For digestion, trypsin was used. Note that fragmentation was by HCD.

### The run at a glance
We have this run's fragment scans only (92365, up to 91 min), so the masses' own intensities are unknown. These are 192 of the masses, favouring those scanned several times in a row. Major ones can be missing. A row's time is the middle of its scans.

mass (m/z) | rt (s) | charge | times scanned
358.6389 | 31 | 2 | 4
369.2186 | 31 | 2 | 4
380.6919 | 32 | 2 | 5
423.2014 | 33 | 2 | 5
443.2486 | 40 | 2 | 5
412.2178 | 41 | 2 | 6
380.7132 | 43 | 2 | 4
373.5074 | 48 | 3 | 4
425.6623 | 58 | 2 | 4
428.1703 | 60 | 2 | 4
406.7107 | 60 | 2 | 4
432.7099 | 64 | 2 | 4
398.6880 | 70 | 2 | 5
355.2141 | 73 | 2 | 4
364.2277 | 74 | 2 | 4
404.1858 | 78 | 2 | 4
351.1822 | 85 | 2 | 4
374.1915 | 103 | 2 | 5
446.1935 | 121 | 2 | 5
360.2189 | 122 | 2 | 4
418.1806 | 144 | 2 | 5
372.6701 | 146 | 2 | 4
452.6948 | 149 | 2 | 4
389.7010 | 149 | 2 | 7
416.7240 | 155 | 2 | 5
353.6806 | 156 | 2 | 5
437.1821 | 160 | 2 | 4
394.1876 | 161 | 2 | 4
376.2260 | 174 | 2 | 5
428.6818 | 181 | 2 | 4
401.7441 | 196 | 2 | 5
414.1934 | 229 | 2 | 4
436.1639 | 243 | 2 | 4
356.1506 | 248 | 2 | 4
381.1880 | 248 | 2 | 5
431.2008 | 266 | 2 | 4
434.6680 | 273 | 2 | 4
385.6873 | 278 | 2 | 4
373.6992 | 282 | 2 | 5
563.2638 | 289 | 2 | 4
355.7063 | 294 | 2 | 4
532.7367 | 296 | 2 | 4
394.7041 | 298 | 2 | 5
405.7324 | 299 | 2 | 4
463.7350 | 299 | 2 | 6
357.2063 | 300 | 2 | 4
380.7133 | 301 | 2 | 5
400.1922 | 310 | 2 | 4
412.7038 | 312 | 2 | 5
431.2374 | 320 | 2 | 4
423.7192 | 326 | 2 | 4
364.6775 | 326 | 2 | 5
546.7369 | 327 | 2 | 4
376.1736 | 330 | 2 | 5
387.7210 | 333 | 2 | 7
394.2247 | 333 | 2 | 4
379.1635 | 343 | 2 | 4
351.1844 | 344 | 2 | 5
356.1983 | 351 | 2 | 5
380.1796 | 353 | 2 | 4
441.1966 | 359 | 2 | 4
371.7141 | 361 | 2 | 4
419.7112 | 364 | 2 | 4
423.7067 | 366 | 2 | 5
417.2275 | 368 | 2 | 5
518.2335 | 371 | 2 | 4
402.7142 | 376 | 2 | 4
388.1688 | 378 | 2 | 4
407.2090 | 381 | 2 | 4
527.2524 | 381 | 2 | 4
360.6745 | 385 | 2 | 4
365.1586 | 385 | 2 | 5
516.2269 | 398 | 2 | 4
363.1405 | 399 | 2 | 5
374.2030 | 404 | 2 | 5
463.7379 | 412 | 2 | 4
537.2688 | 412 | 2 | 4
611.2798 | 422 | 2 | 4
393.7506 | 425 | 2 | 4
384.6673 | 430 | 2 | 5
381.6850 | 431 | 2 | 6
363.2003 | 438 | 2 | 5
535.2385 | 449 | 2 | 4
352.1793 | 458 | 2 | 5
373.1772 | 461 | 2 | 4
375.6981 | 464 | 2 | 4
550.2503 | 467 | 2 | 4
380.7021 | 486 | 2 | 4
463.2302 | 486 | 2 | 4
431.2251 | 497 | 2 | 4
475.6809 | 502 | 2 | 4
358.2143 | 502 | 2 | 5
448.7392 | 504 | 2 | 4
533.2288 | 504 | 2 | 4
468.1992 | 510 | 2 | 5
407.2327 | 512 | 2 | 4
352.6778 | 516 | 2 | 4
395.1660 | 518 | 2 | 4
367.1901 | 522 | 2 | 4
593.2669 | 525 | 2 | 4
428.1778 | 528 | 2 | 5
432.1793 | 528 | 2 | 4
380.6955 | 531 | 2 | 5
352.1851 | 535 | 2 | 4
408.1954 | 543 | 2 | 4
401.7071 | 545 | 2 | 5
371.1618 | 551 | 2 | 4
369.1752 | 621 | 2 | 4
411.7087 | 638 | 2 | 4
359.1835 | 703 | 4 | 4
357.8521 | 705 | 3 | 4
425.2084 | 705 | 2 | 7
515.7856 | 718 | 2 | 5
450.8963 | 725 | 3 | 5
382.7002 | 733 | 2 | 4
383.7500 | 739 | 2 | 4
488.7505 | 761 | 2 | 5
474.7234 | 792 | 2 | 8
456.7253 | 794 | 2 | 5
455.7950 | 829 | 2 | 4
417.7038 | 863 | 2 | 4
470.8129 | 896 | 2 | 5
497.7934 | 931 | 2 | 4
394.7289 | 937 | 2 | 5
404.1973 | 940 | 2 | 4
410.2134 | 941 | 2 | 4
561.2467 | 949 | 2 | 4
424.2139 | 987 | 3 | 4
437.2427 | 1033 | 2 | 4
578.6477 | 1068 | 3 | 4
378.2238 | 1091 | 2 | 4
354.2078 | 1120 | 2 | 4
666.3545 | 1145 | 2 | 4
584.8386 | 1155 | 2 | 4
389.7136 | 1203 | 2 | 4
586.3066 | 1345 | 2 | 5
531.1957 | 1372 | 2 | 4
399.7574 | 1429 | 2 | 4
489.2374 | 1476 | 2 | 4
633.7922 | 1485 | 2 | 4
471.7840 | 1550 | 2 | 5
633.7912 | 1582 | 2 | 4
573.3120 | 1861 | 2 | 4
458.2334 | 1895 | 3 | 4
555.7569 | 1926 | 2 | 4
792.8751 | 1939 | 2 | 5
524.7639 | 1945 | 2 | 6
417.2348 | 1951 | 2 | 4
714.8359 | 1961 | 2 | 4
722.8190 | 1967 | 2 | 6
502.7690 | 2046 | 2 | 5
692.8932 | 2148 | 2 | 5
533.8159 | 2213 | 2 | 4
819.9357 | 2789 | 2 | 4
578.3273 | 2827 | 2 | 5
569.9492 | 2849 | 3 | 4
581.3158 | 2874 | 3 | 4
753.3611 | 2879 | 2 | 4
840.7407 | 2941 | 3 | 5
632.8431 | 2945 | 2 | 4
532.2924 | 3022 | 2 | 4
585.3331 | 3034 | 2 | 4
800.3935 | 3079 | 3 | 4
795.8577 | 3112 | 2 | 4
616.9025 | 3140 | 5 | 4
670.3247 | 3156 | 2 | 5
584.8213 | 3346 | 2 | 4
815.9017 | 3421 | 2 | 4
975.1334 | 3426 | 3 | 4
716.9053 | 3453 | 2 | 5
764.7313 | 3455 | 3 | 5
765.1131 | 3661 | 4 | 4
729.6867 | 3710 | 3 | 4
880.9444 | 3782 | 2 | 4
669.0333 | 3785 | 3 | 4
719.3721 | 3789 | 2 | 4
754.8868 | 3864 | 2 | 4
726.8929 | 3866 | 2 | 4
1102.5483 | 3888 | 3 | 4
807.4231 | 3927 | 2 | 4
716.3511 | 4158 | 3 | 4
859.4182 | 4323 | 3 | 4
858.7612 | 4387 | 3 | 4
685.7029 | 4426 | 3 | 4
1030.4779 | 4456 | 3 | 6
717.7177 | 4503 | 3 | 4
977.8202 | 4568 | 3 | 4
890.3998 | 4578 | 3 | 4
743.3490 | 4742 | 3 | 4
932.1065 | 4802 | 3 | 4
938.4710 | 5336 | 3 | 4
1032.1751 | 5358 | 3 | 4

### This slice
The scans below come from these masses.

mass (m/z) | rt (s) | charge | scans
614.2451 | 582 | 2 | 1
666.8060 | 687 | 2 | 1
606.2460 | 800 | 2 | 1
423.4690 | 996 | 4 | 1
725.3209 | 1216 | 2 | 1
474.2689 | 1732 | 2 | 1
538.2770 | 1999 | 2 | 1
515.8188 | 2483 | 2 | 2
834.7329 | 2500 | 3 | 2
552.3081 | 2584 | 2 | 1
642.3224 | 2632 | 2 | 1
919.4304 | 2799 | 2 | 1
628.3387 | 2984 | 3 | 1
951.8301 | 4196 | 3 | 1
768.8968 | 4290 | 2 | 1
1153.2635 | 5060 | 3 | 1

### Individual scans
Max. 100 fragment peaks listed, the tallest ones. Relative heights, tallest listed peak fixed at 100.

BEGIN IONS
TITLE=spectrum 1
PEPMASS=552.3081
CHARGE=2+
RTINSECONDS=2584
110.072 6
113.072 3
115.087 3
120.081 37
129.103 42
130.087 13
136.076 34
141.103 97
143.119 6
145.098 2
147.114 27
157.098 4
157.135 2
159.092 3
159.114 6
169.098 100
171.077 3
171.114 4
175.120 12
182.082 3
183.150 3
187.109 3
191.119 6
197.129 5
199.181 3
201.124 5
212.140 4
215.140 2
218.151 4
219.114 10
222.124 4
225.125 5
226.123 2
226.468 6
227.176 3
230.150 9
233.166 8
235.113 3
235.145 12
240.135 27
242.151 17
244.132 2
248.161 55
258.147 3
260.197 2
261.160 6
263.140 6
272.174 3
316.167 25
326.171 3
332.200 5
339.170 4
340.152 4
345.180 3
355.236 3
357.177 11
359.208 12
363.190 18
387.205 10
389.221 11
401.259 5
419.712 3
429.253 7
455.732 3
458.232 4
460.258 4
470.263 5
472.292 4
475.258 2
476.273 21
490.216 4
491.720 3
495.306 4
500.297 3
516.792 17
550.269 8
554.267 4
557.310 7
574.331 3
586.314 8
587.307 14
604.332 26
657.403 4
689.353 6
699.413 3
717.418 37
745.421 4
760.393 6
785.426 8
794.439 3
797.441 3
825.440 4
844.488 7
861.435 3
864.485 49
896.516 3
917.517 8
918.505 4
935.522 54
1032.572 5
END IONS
Fragment assignments: 120.081 immonium F; 129.103 y1-H2O; 130.087 y1-NH3; 141.103 a2; 147.114 y1; 169.098 b2; 191.119 int(AF-CO); 212.140 a3; 219.114 int(AF); 222.124 b3-H2O; 230.150 y2-H2O; 233.166 int(FI-CO); 240.135 b3; 242.151 int(IQ); 248.161 y2; 261.160 int(FI); 316.167 int(PAF); 332.200 int(AFI); 345.180 y3-H2O; 355.236 int(IQL); 357.177 int(QLD); 359.208 y6++; 363.190 y3; 387.205 b4; 389.221 int(FIQ); 429.253 int(PAFI); 460.258 int(AFIQ); 470.263 int(IQLD); 476.273 y4; 516.792 y9++; 557.310 int(PAFIQ); 587.307 y5-NH3; 604.332 y5; 699.413 y6-H2O; 717.418 y6; 864.485 y7; 917.517 y8-H2O; 918.505 y8-NH3; 935.522 y8; 1032.572 y9
Best match: APAFIQLDTK
Probability correct: 99%

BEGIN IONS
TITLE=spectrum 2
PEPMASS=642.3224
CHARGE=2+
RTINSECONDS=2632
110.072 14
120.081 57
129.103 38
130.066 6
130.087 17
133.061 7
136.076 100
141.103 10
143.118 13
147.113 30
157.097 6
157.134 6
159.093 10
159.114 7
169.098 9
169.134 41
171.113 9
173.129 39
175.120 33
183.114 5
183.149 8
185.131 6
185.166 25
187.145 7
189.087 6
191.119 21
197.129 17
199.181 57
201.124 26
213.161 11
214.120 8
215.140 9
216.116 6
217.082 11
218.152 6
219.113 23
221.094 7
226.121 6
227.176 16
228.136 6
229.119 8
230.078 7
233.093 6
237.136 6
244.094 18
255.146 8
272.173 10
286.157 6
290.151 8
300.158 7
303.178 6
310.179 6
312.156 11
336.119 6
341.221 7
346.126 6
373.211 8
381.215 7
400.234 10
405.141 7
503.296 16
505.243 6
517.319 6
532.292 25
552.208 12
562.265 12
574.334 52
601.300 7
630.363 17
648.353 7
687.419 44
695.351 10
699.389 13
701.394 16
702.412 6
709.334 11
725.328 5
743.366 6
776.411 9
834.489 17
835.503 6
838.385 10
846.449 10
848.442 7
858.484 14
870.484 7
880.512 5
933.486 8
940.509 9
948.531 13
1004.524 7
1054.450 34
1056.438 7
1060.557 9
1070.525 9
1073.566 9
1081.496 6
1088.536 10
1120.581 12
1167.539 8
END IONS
Fragment assignments: 120.081 immonium F; 136.076 immonium Y; 175.120 y1; 221.094 b2; 303.178 y2; 336.119 b3; 503.296 y4; 574.334 y5; 687.419 y6; 834.489 y7; 948.531 y8; 1120.581 y10
Best match: YGDNFIASIQR
Probability correct: 99%

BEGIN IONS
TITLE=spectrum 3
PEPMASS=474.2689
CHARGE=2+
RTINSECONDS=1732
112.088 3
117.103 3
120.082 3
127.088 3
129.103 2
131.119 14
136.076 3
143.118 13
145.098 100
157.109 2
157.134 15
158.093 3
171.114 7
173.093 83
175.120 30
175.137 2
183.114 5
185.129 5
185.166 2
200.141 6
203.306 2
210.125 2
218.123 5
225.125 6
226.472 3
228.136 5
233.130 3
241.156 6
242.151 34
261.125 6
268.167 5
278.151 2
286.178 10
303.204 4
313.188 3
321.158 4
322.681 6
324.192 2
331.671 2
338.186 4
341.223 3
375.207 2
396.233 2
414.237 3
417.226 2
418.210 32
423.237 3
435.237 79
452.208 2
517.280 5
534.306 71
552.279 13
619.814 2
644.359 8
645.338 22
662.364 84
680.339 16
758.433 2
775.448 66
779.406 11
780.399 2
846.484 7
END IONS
Fragment assignments: 112.088 immonium R-NH3; 136.076 immonium Y; 145.098 a2; 157.109 y1-H2O; 157.134 int(AL-CO); 158.093 y1-NH3; 173.093 b2; 175.120 y1; 185.129 int(AL); 200.141 int(QV-CO); 228.136 int(QV); 233.130 int(PY-CO); 242.151 int(LQ); 261.125 int(PY); 268.167 b3-H2O; 286.178 b3; 313.188 int(ALQ); 321.158 y2-NH3; 338.186 y2; 414.237 b4; 417.226 y3-H2O; 418.210 y3-NH3; 435.237 y3; 517.280 y4-NH3; 534.306 y4; 645.338 y5-NH3; 662.364 y5; 775.448 y6; 846.484 y7
Best match: TALQVPYR
Probability correct: 99%

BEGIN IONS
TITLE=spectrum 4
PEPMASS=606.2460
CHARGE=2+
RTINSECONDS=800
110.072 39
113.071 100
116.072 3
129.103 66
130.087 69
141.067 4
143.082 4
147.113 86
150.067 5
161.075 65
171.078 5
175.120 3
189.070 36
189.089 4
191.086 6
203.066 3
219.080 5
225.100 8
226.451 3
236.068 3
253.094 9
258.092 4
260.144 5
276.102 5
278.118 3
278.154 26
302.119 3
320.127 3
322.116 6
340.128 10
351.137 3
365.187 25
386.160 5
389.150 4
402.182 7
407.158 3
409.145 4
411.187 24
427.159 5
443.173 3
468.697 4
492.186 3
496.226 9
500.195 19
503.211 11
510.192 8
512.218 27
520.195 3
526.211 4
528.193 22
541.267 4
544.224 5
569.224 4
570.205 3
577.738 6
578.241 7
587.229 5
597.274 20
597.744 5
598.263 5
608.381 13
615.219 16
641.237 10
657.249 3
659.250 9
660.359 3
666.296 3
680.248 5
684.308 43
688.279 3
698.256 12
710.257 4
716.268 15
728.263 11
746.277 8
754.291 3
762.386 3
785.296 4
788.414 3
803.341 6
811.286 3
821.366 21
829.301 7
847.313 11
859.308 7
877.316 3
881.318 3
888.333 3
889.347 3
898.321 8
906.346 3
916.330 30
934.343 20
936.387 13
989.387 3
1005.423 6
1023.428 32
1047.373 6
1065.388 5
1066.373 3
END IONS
Fragment assignments: 110.072 immonium H; 129.103 y1-H2O; 130.087 y1-NH3; 147.113 y1; 161.075 a2; 171.078 int(ST-H2O); 189.070 b2; 189.089 int(ST); 191.086 int(MS-CO); 203.066 int(SD); 219.080 int(MS); 225.100 int(HS); 253.094 int(DH); 258.092 b3-H2O; 260.144 y2-H2O; 276.102 b3; 278.154 y2; 302.119 int(STM-H2O); 320.127 int(STM); 322.116 int(SDH-H2O); 340.128 int(SDH); 365.187 y3; 402.182 y7-H2O++; 407.158 int(STMS); 411.187 y7++; 427.159 int(SDHS); 468.697 y8++; 496.226 y4; 500.195 a5; 503.211 y9-H2O++; 512.218 y9++; 528.193 b5; 569.224 y10-NH3++; 577.738 y10++; 578.241 y10++ M+1; 587.229 a6; 597.274 y5; 615.219 b6; 666.296 y6-H2O; 684.308 y6; 688.279 a7; 698.256 b7-H2O; 716.268 b7; 821.366 y7; 829.301 b8-H2O; 847.313 b8; 906.346 a9; 916.330 b9-H2O; 934.343 b9; 936.387 y8; 1005.423 y9-H2O; 1023.428 y9; 1047.373 b10-H2O; 1065.388 b10
Best match: GMSDHSTMSMK
Probability correct: 99%

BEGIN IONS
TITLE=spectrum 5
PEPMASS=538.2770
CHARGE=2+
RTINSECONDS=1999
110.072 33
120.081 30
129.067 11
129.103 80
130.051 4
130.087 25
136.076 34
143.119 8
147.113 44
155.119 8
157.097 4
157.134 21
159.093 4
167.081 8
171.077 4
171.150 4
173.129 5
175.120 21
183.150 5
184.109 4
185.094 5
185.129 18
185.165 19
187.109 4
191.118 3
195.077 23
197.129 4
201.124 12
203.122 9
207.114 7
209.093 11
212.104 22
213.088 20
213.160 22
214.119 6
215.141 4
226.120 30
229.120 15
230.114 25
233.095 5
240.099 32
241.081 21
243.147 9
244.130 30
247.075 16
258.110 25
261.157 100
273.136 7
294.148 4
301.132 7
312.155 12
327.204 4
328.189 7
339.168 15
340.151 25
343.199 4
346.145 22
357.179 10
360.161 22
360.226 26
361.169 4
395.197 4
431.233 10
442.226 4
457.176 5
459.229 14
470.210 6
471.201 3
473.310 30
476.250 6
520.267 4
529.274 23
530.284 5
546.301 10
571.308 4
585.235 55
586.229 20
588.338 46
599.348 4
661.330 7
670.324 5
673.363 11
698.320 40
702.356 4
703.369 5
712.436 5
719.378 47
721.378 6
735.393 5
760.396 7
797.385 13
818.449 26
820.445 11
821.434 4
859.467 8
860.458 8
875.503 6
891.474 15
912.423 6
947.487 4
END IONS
Fragment assignments: 129.103 y1-H2O; 130.087 y1-NH3; 147.113 y1; 185.165 int(LV-CO); 201.124 int(EV-CO); 213.160 int(LV); 214.119 int(VN); 229.120 int(EV); 230.114 a2; 240.099 b2-H2O; 241.081 b2-NH3; 243.147 y2-H2O; 244.130 y2-NH3; 247.075 int(MD); 258.110 b2; 261.157 y2; 327.204 int(LVN); 328.189 int(DLV); 339.168 b3-H2O; 340.151 b3-NH3; 343.199 y3-NH3; 346.145 int(VMD); 357.179 b3; 360.161 int(EVM); 360.226 y3; 459.229 int(VMDL); 470.210 b4-H2O; 473.310 y4; 529.274 p-H2O++; 571.308 y5-NH3; 585.235 b5-H2O; 588.338 y5; 698.320 b6-H2O; 702.356 y6-NH3; 719.378 y6; 797.385 b7-H2O; 818.449 y7; 912.423 b8-NH3; 947.487 y8
Best match: QEVMDLVNK
Probability correct: 99%

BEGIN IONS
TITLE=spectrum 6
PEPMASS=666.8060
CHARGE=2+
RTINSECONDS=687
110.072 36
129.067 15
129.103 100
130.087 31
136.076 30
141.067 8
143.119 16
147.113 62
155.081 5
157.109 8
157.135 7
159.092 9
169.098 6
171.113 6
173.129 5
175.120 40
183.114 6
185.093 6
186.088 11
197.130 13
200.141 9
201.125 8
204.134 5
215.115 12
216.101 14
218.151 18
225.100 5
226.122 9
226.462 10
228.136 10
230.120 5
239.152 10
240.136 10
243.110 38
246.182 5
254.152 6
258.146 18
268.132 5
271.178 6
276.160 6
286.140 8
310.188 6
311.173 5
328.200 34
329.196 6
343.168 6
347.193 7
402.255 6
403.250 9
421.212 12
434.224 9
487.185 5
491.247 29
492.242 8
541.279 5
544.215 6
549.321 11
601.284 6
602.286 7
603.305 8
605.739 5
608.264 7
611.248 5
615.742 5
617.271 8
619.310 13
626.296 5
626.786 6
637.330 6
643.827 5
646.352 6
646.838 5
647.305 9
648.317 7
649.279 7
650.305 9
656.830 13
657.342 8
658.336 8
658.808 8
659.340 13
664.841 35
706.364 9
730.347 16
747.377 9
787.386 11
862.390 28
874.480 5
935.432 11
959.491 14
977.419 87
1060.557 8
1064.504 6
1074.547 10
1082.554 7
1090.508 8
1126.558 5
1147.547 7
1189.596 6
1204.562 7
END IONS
Fragment assignments: 129.067 b2; 129.103 y1-H2O; 130.087 y1-NH3; 147.113 y1; 186.088 b3; 200.141 y2-H2O; 201.125 y2-NH3; 215.115 a4; 218.151 y2; 225.100 b4-H2O; 228.136 int(GGI); 243.110 b4; 286.140 int(GID); 347.193 y3; 434.224 y4; 491.247 y5; 602.286 y6-NH3; 619.310 y6; 730.347 y7-NH3; 747.377 y7; 862.390 y8; 977.419 y9; 1090.508 y10; 1204.562 y12
Best match: GAGGIDDQQGSEAK
Probability correct: 99%

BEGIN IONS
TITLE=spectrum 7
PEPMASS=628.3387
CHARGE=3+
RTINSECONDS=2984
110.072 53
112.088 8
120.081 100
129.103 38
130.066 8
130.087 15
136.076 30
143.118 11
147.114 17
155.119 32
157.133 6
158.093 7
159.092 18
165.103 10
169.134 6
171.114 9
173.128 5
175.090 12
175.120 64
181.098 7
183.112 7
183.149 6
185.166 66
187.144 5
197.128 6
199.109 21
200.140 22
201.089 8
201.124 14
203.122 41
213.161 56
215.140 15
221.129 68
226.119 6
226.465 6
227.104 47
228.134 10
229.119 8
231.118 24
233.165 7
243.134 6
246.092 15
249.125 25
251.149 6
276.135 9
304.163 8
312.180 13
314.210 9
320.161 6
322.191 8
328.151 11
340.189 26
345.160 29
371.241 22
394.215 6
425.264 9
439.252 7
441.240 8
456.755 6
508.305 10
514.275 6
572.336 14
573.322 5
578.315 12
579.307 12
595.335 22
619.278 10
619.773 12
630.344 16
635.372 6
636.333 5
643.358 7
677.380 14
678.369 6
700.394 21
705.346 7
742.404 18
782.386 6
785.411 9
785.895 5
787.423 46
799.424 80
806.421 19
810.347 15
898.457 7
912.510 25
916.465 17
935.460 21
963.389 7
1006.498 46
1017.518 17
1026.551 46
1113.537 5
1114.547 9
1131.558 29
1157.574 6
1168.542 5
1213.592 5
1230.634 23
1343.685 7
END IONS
Fragment assignments: 110.072 immonium H; 112.088 immonium R-NH3; 120.081 immonium F; 158.093 y1-NH3; 175.120 y1; 185.166 a2; 213.161 b2; 276.135 int(GAF); 312.180 y2; 314.210 b3; 322.191 y5++; 328.151 int(TPE); 340.189 int(PEI); 394.215 y7++; 425.264 y3; 441.240 int(LTPE); 572.336 y4; 635.372 b6-H2O; 700.394 y6; 785.411 y14++; 787.423 y7; 898.457 y8-H2O; 916.465 y8; 1017.518 y9; 1113.537 y10-H2O; 1114.547 y10-NH3; 1131.558 y10; 1213.592 y11-NH3; 1230.634 y11
Best match: VLTPEIVNTESGAFLHR
Probability correct: 99%

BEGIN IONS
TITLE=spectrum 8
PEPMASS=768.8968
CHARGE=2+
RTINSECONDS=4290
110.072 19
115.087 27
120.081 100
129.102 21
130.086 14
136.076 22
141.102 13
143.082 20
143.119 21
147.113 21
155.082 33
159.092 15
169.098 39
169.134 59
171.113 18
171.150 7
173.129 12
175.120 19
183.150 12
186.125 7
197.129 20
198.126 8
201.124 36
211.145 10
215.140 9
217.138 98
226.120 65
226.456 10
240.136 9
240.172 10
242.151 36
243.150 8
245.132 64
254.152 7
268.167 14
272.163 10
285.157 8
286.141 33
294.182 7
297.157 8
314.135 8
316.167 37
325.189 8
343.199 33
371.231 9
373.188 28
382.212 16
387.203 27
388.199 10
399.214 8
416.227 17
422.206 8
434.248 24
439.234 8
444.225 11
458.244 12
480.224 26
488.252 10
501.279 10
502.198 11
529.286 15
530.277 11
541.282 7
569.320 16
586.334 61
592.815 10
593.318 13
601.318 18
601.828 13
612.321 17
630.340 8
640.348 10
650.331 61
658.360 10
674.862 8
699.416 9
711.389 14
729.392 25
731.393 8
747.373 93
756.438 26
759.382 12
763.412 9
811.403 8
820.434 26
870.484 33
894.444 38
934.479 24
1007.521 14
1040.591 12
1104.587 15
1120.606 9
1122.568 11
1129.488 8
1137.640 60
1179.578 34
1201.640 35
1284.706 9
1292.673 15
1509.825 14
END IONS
Fragment assignments: 120.081 immonium F; 129.102 y1-H2O; 130.086 y1-NH3; 147.113 y1; 217.138 a2; 245.132 b2; 286.141 int(IGD); 314.135 int(PTD); 434.248 y4; 502.198 int(PTDGM); 530.277 b5; 650.331 y6; 747.373 y7; 894.444 y8; 1007.521 y9; 1122.568 y10; 1179.578 y11; 1292.673 y12
Best match: LMIGDLFPTDGMVK
Probability correct: 99%
Probably mixed in: AAVTPAFAPQFPGLNGLGISM[Oxidation]AR (3+), giving 143.082 b2; 175.120 y1; 242.151 b3; 343.199 b4; 480.224 y4; 658.360 b7; 729.392 b8; 763.412 y7; 820.434 y8; 934.479 y9; 1104.587 y11; 1201.640 y12

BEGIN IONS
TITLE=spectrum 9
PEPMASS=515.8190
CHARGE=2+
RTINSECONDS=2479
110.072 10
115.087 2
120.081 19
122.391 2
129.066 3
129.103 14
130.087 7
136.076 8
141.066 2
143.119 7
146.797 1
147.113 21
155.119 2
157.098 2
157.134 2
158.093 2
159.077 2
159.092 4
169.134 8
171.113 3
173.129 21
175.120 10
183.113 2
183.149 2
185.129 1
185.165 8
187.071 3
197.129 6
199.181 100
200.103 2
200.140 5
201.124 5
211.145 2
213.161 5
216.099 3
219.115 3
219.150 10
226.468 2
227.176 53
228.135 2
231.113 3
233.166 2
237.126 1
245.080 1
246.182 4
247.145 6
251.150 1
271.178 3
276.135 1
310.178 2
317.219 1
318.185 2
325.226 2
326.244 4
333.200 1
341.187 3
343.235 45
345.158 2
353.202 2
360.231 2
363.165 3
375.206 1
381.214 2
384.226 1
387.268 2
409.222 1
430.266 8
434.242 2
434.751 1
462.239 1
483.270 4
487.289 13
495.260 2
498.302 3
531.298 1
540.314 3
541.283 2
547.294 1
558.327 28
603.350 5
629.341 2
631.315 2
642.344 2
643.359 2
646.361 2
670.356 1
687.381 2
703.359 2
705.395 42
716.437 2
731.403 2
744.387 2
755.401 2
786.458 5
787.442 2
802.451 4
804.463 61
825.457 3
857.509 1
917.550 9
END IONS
Fragment assignments: 120.081 immonium F; 129.066 int(AG); 129.103 y1-H2O; 130.087 y1-NH3; 147.113 y1; 169.134 int(PV-CO); 185.165 int(IV-CO); 197.129 int(PV); 199.181 a2; 213.161 int(IV); 216.099 int(AGS); 219.115 int(FA); 219.150 int(VF-CO); 227.176 b2; 246.182 y2; 247.145 int(VF); 276.135 int(FAG); 318.185 int(VFA); 325.226 y3-H2O; 326.244 b3; 343.235 y3; 353.202 y7++; 360.231 int(IVF); 363.165 int(FAGS); 375.206 int(VFAG); 430.266 y4; 487.289 y5; 540.314 y6-H2O; 558.327 y6; 687.381 y7-H2O; 705.395 y7; 786.458 y8-H2O; 787.442 y8-NH3; 804.463 y8; 917.550 y9
Best match: IIVFAGSPVK
Probability correct: 99%

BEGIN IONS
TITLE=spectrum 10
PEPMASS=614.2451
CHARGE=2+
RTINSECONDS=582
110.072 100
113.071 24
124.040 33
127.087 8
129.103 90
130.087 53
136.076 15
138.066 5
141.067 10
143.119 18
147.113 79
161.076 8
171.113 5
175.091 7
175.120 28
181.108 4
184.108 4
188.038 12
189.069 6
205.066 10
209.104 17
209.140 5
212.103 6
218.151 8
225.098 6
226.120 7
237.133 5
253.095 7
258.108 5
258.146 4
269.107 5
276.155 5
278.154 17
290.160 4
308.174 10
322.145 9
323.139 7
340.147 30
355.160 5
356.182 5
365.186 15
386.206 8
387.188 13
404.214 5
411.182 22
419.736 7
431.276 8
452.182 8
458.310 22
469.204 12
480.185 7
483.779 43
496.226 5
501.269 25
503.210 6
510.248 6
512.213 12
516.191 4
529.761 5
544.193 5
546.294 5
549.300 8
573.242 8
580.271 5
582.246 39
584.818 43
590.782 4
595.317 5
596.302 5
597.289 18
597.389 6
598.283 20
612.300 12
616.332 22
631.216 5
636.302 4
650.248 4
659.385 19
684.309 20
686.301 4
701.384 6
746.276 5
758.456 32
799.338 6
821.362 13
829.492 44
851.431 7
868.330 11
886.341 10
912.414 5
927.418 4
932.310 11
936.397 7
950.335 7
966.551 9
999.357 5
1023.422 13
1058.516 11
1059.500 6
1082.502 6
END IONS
Compared with scan 4, this peptide measures about 16.00 Da heavier. The peaks in common include scan 4's y3, y4, y6, y7, y7++, y8, y9 and y9++. Moved by the same mass: scan 4's b2 to 205.066, b5 to 544.193, b6 to 631.216, b9 to 950.335.
Fragment assignments: 110.072 immonium H; 129.103 y1-H2O; 130.087 y1-NH3; 141.067 b2-CH4SO; 147.113 y1; 205.066 b2; 278.154 y2; 365.186 y3; 411.182 y7++; 480.185 b5-CH4SO; 496.226 y4; 503.210 y9-H2O++; 512.213 y9++; 516.191 a5; 544.193 b5; 582.246 p-CH4SO++; 631.216 b6; 684.309 y6; 821.362 y7; 886.341 b9-CH4SO; 932.310 b9-H2O; 936.397 y8; 950.335 b9; 1023.422 y9
Best match: GM[Oxidation]SDHSTMSMK
Probability correct: 99%

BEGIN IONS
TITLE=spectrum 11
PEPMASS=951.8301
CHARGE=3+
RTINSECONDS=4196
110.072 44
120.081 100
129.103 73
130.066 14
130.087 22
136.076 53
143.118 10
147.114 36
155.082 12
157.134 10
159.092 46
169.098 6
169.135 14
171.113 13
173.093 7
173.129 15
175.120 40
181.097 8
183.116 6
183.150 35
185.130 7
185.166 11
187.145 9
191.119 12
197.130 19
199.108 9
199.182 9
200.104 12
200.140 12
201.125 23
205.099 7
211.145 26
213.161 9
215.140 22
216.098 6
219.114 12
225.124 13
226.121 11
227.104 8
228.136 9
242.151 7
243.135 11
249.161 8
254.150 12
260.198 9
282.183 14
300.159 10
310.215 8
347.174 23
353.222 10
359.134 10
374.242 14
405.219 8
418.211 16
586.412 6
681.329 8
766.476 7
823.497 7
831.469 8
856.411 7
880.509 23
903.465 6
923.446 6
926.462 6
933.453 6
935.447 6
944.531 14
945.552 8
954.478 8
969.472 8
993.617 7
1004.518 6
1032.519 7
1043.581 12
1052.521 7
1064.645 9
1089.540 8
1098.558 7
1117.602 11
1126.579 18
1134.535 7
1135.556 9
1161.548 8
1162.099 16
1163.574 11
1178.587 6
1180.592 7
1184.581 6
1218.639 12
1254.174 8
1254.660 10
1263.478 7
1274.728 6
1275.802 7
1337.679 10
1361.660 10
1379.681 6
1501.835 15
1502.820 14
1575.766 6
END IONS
Fragment assignments: 110.072 immonium H; 120.081 immonium F; 129.103 y1-H2O; 130.087 y1-NH3; 136.076 immonium Y; 147.114 y1; 191.119 a2; 216.098 int(GGT); 219.114 b2; 242.151 int(LAG); 260.198 y2; 347.174 b3; 374.242 y3; 418.211 b4; 1126.579 y21++; 1162.099 y22++; 1218.639 y23++
Best match: FAQALAGMGYELVSGGTENHLVLVNLK + a sodium ion in place of a proton (+21.982 Da) (site open)
Probability correct: 40%
Could also be: other (60%)

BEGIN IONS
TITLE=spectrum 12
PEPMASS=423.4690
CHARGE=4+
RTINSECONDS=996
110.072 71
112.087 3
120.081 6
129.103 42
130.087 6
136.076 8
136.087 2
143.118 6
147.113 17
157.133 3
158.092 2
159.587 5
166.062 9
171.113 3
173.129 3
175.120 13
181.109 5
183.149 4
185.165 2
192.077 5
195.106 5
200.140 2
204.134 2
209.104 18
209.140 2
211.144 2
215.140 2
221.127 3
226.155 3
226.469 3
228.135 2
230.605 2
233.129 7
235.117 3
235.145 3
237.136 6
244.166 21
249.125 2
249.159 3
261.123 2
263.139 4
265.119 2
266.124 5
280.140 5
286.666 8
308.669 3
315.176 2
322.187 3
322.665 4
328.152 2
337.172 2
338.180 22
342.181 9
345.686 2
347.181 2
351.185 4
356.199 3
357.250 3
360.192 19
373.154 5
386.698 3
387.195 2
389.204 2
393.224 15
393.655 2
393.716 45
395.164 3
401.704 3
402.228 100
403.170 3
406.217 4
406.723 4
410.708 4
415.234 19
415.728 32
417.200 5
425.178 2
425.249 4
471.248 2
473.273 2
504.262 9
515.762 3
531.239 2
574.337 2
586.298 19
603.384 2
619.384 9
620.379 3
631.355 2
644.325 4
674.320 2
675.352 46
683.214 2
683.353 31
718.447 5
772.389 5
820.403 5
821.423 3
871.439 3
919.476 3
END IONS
Fragment assignments: 110.072 immonium H; 112.087 immonium R-NH3; 120.081 immonium F; 136.076 immonium Y; 158.092 y1-NH3; 175.120 y1; 181.109 a2; 209.104 b2; 266.124 b5++; 280.140 b3; 322.187 y2; 322.665 b6++; 342.181 y5++; 386.698 b7++; 389.204 a4; 401.704 y6-H2O++; 410.708 y6++; 417.200 b4; 471.248 y11+++; 515.762 y8-NH3++; 531.239 b5; 586.298 y4; 644.325 b6; 683.353 y5; 772.389 b7; 820.403 y6; 871.439 b8; 919.476 y7
Best match: AHAHNLQVHPYTFR
Probability correct: 99%
Probably mixed in: KVYVLPK (2+), giving 147.113 y1; 244.166 y2; 357.250 y3; 603.384 b5; 619.384 y5; 718.447 y6

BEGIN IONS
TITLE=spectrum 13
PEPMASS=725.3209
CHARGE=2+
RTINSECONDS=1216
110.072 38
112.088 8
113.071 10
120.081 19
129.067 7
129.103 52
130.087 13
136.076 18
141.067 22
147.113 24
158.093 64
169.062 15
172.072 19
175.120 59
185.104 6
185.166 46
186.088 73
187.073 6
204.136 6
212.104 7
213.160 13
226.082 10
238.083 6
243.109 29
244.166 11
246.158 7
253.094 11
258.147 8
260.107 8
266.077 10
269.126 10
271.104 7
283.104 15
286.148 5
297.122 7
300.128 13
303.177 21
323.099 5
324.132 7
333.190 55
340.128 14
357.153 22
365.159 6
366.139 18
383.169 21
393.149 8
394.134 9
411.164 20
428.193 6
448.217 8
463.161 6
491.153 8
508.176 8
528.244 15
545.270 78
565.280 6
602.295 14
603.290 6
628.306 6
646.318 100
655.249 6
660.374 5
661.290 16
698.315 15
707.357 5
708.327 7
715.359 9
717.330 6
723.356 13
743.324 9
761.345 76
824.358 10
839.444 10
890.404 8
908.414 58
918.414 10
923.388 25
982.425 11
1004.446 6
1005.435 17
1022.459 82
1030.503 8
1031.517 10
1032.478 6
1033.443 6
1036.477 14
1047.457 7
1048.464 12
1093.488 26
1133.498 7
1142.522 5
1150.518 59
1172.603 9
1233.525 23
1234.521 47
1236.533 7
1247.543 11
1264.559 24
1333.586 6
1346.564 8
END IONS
Fragment assignments: 112.088 immonium R-NH3; 120.081 immonium F; 129.067 int(GA); 158.093 a2; 169.062 b2-NH3; 172.072 int(NG); 175.120 y1; 186.088 b2; 243.109 int(ANG); 246.158 y2; 283.104 b3-NH3; 300.128 b3; 333.190 y3; 340.128 b4-NH3; 357.153 b4; 411.164 b5-NH3; 428.193 b5; 448.217 y4; 528.244 y5-NH3; 545.270 y5; 628.306 y6-H2O; 646.318 y6; 761.345 y7; 890.404 y8-H2O; 908.414 y8; 1004.446 y9-H2O; 1005.435 y9-NH3; 1022.459 y9; 1093.488 y10; 1133.498 y11-NH3; 1150.518 y11; 1247.543 y12-NH3; 1264.559 y12
Best match: NANGANFDTPDSAR
Probability correct: 99%

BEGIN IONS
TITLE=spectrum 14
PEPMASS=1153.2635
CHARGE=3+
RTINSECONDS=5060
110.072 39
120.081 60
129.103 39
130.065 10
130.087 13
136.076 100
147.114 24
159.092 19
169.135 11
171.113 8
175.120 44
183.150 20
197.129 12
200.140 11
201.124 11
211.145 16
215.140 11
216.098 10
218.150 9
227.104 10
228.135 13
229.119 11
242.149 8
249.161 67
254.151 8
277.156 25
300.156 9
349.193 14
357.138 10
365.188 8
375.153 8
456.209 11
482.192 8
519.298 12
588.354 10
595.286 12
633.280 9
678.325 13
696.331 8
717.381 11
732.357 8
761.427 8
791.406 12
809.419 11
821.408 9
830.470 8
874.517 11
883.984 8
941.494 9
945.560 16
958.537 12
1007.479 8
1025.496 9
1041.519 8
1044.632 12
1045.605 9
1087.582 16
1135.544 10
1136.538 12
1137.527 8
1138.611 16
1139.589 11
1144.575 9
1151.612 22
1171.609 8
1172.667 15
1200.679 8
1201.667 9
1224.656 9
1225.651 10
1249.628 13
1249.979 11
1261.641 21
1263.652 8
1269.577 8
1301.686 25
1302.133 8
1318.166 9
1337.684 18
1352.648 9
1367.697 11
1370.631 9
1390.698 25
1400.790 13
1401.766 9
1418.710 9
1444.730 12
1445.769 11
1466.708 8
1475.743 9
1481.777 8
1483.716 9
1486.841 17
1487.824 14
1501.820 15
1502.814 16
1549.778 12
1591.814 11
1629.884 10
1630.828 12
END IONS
Fragment assignments: 110.072 immonium H; 120.081 immonium F; 129.103 y1-H2O; 130.087 y1-NH3; 147.114 y1; 200.140 y2-H2O; 201.124 y2-NH3; 218.150 y2; 300.156 int(VAE); 349.193 y3; 482.192 b4; 519.298 y5; 595.286 b5; 678.325 b6-H2O; 696.331 b6; 791.406 b7-H2O; 809.419 b7; 874.517 y8; 945.560 y9; 1007.479 b9-H2O; 1025.496 b9; 1044.632 y10; 1136.538 b10-H2O; 1137.527 b10-NH3; 1172.667 y11; 1269.577 b11; 1370.631 b12; 1483.716 b13; 1486.841 y14
Best match: ETHNITLSEEDTLFGGQVSNLQVAELLAVMAK
Probability correct: 90%

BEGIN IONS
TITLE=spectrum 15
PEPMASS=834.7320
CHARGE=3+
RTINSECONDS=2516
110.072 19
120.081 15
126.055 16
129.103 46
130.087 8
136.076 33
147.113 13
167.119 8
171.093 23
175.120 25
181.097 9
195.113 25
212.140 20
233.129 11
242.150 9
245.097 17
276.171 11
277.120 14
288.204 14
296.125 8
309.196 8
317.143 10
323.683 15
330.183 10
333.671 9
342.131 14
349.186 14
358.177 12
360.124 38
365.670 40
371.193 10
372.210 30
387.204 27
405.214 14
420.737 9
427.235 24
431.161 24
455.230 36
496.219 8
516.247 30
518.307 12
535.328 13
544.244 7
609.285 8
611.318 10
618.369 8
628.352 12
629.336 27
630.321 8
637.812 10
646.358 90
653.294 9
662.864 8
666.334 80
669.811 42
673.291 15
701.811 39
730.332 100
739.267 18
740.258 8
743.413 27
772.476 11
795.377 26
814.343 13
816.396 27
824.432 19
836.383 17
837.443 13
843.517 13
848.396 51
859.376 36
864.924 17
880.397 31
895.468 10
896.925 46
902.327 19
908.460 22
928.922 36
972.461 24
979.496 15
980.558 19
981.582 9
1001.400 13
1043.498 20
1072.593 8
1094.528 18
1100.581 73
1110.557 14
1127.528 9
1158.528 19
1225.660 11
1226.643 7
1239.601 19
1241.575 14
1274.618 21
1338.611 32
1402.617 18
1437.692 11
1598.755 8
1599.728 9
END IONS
Fragment assignments: no assignments
Best match: no peptide assigned

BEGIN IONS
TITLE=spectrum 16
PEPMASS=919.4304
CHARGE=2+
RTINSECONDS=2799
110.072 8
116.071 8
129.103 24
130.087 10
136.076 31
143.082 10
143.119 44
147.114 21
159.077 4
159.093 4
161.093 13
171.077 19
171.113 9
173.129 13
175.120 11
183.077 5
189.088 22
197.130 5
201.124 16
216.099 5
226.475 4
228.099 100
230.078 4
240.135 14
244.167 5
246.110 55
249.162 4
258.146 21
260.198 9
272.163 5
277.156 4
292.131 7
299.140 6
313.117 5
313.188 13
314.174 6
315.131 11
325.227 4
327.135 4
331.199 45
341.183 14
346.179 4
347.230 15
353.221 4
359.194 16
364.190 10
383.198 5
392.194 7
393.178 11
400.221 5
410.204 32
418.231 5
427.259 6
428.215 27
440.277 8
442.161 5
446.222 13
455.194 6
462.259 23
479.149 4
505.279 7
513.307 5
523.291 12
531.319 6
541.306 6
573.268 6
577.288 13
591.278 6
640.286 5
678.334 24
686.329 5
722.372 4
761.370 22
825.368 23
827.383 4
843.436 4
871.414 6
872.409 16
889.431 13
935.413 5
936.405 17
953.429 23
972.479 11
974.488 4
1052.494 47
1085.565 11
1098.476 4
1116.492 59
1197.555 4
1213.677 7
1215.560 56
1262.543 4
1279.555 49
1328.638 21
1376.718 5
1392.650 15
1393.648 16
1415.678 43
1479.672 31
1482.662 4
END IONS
Fragment assignments: 129.103 y1-H2O; 130.087 y1-NH3; 136.076 immonium Y; 143.119 int(GI-CO); 147.114 y1; 159.077 int(TG); 161.093 a2; 171.077 b2-H2O; 171.113 int(GI); 173.129 int(IS-CO); 189.088 b2; 201.124 int(IS); 228.099 b3-H2O; 240.135 int(GIS-H2O); 246.110 b3; 249.162 int(LY-CO); 258.146 int(GIS); 260.198 y2; 272.163 int(TGI); 277.156 int(LY); 292.131 int(YQ); 299.140 int(YY-CO); 327.135 int(YY); 331.199 a4; 341.183 b4-H2O; 346.179 int(SLY-H2O); 347.230 y3; 359.194 b4; 364.190 int(SLY); 418.231 a5; 428.215 b5-H2O; 446.222 b5; 455.194 int(YYQ); 462.259 y4; 479.149 int(M[Oxidation]TDD); 541.306 b6-H2O; 577.288 y5; 640.286 y10++; 678.334 y6; 722.372 b7; 761.370 y7-CH4SO; 825.368 y7; 889.431 y8-CH4SO; 935.413 y8-H2O; 936.405 y8-NH3; 953.429 y8; 1052.494 y9-CH4SO; 1098.476 y9-H2O; 1116.492 y9; 1215.560 y10-CH4SO; 1279.555 y10; 1328.638 y11-CH4SO; 1392.650 y11; 1393.648 y11 M+1; 1415.678 y12-CH4SO; 1479.672 y12
Best match: STGISLYYQM[Oxidation]TDDSLK
Probability correct: 75%
Could also be: other (25%)

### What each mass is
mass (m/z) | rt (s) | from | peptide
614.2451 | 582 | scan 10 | GM[Oxidation]SDHSTMSMK
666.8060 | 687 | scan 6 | GAGGIDDQQGSEAK
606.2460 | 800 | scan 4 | GMSDHSTMSMK
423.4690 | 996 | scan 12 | AHAHNLQVHPYTFR
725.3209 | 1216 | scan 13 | NANGANFDTPDSAR
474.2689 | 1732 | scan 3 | TALQVPYR
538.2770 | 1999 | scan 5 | QEVMDLVNK
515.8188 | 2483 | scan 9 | IIVFAGSPVK
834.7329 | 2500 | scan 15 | unlabelled
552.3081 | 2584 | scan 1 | APAFIQLDTK
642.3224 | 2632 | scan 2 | YGDNFIASIQR
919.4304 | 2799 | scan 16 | STGISLYYQM[Oxidation]TDDSLK (uncertain)
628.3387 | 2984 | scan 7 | VLTPEIVNTESGAFLHR
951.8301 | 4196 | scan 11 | FAQALAGMGYELVSGGTENHLVLVNLK and a sodium ion in place of a proton (+21.982 Da), position not fixed by the fragments (only a guess)
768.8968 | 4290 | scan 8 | LMIGDLFPTDGMVK
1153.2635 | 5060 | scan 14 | ETHNITLSEEDTLFGGQVSNLQVAELLAVMAK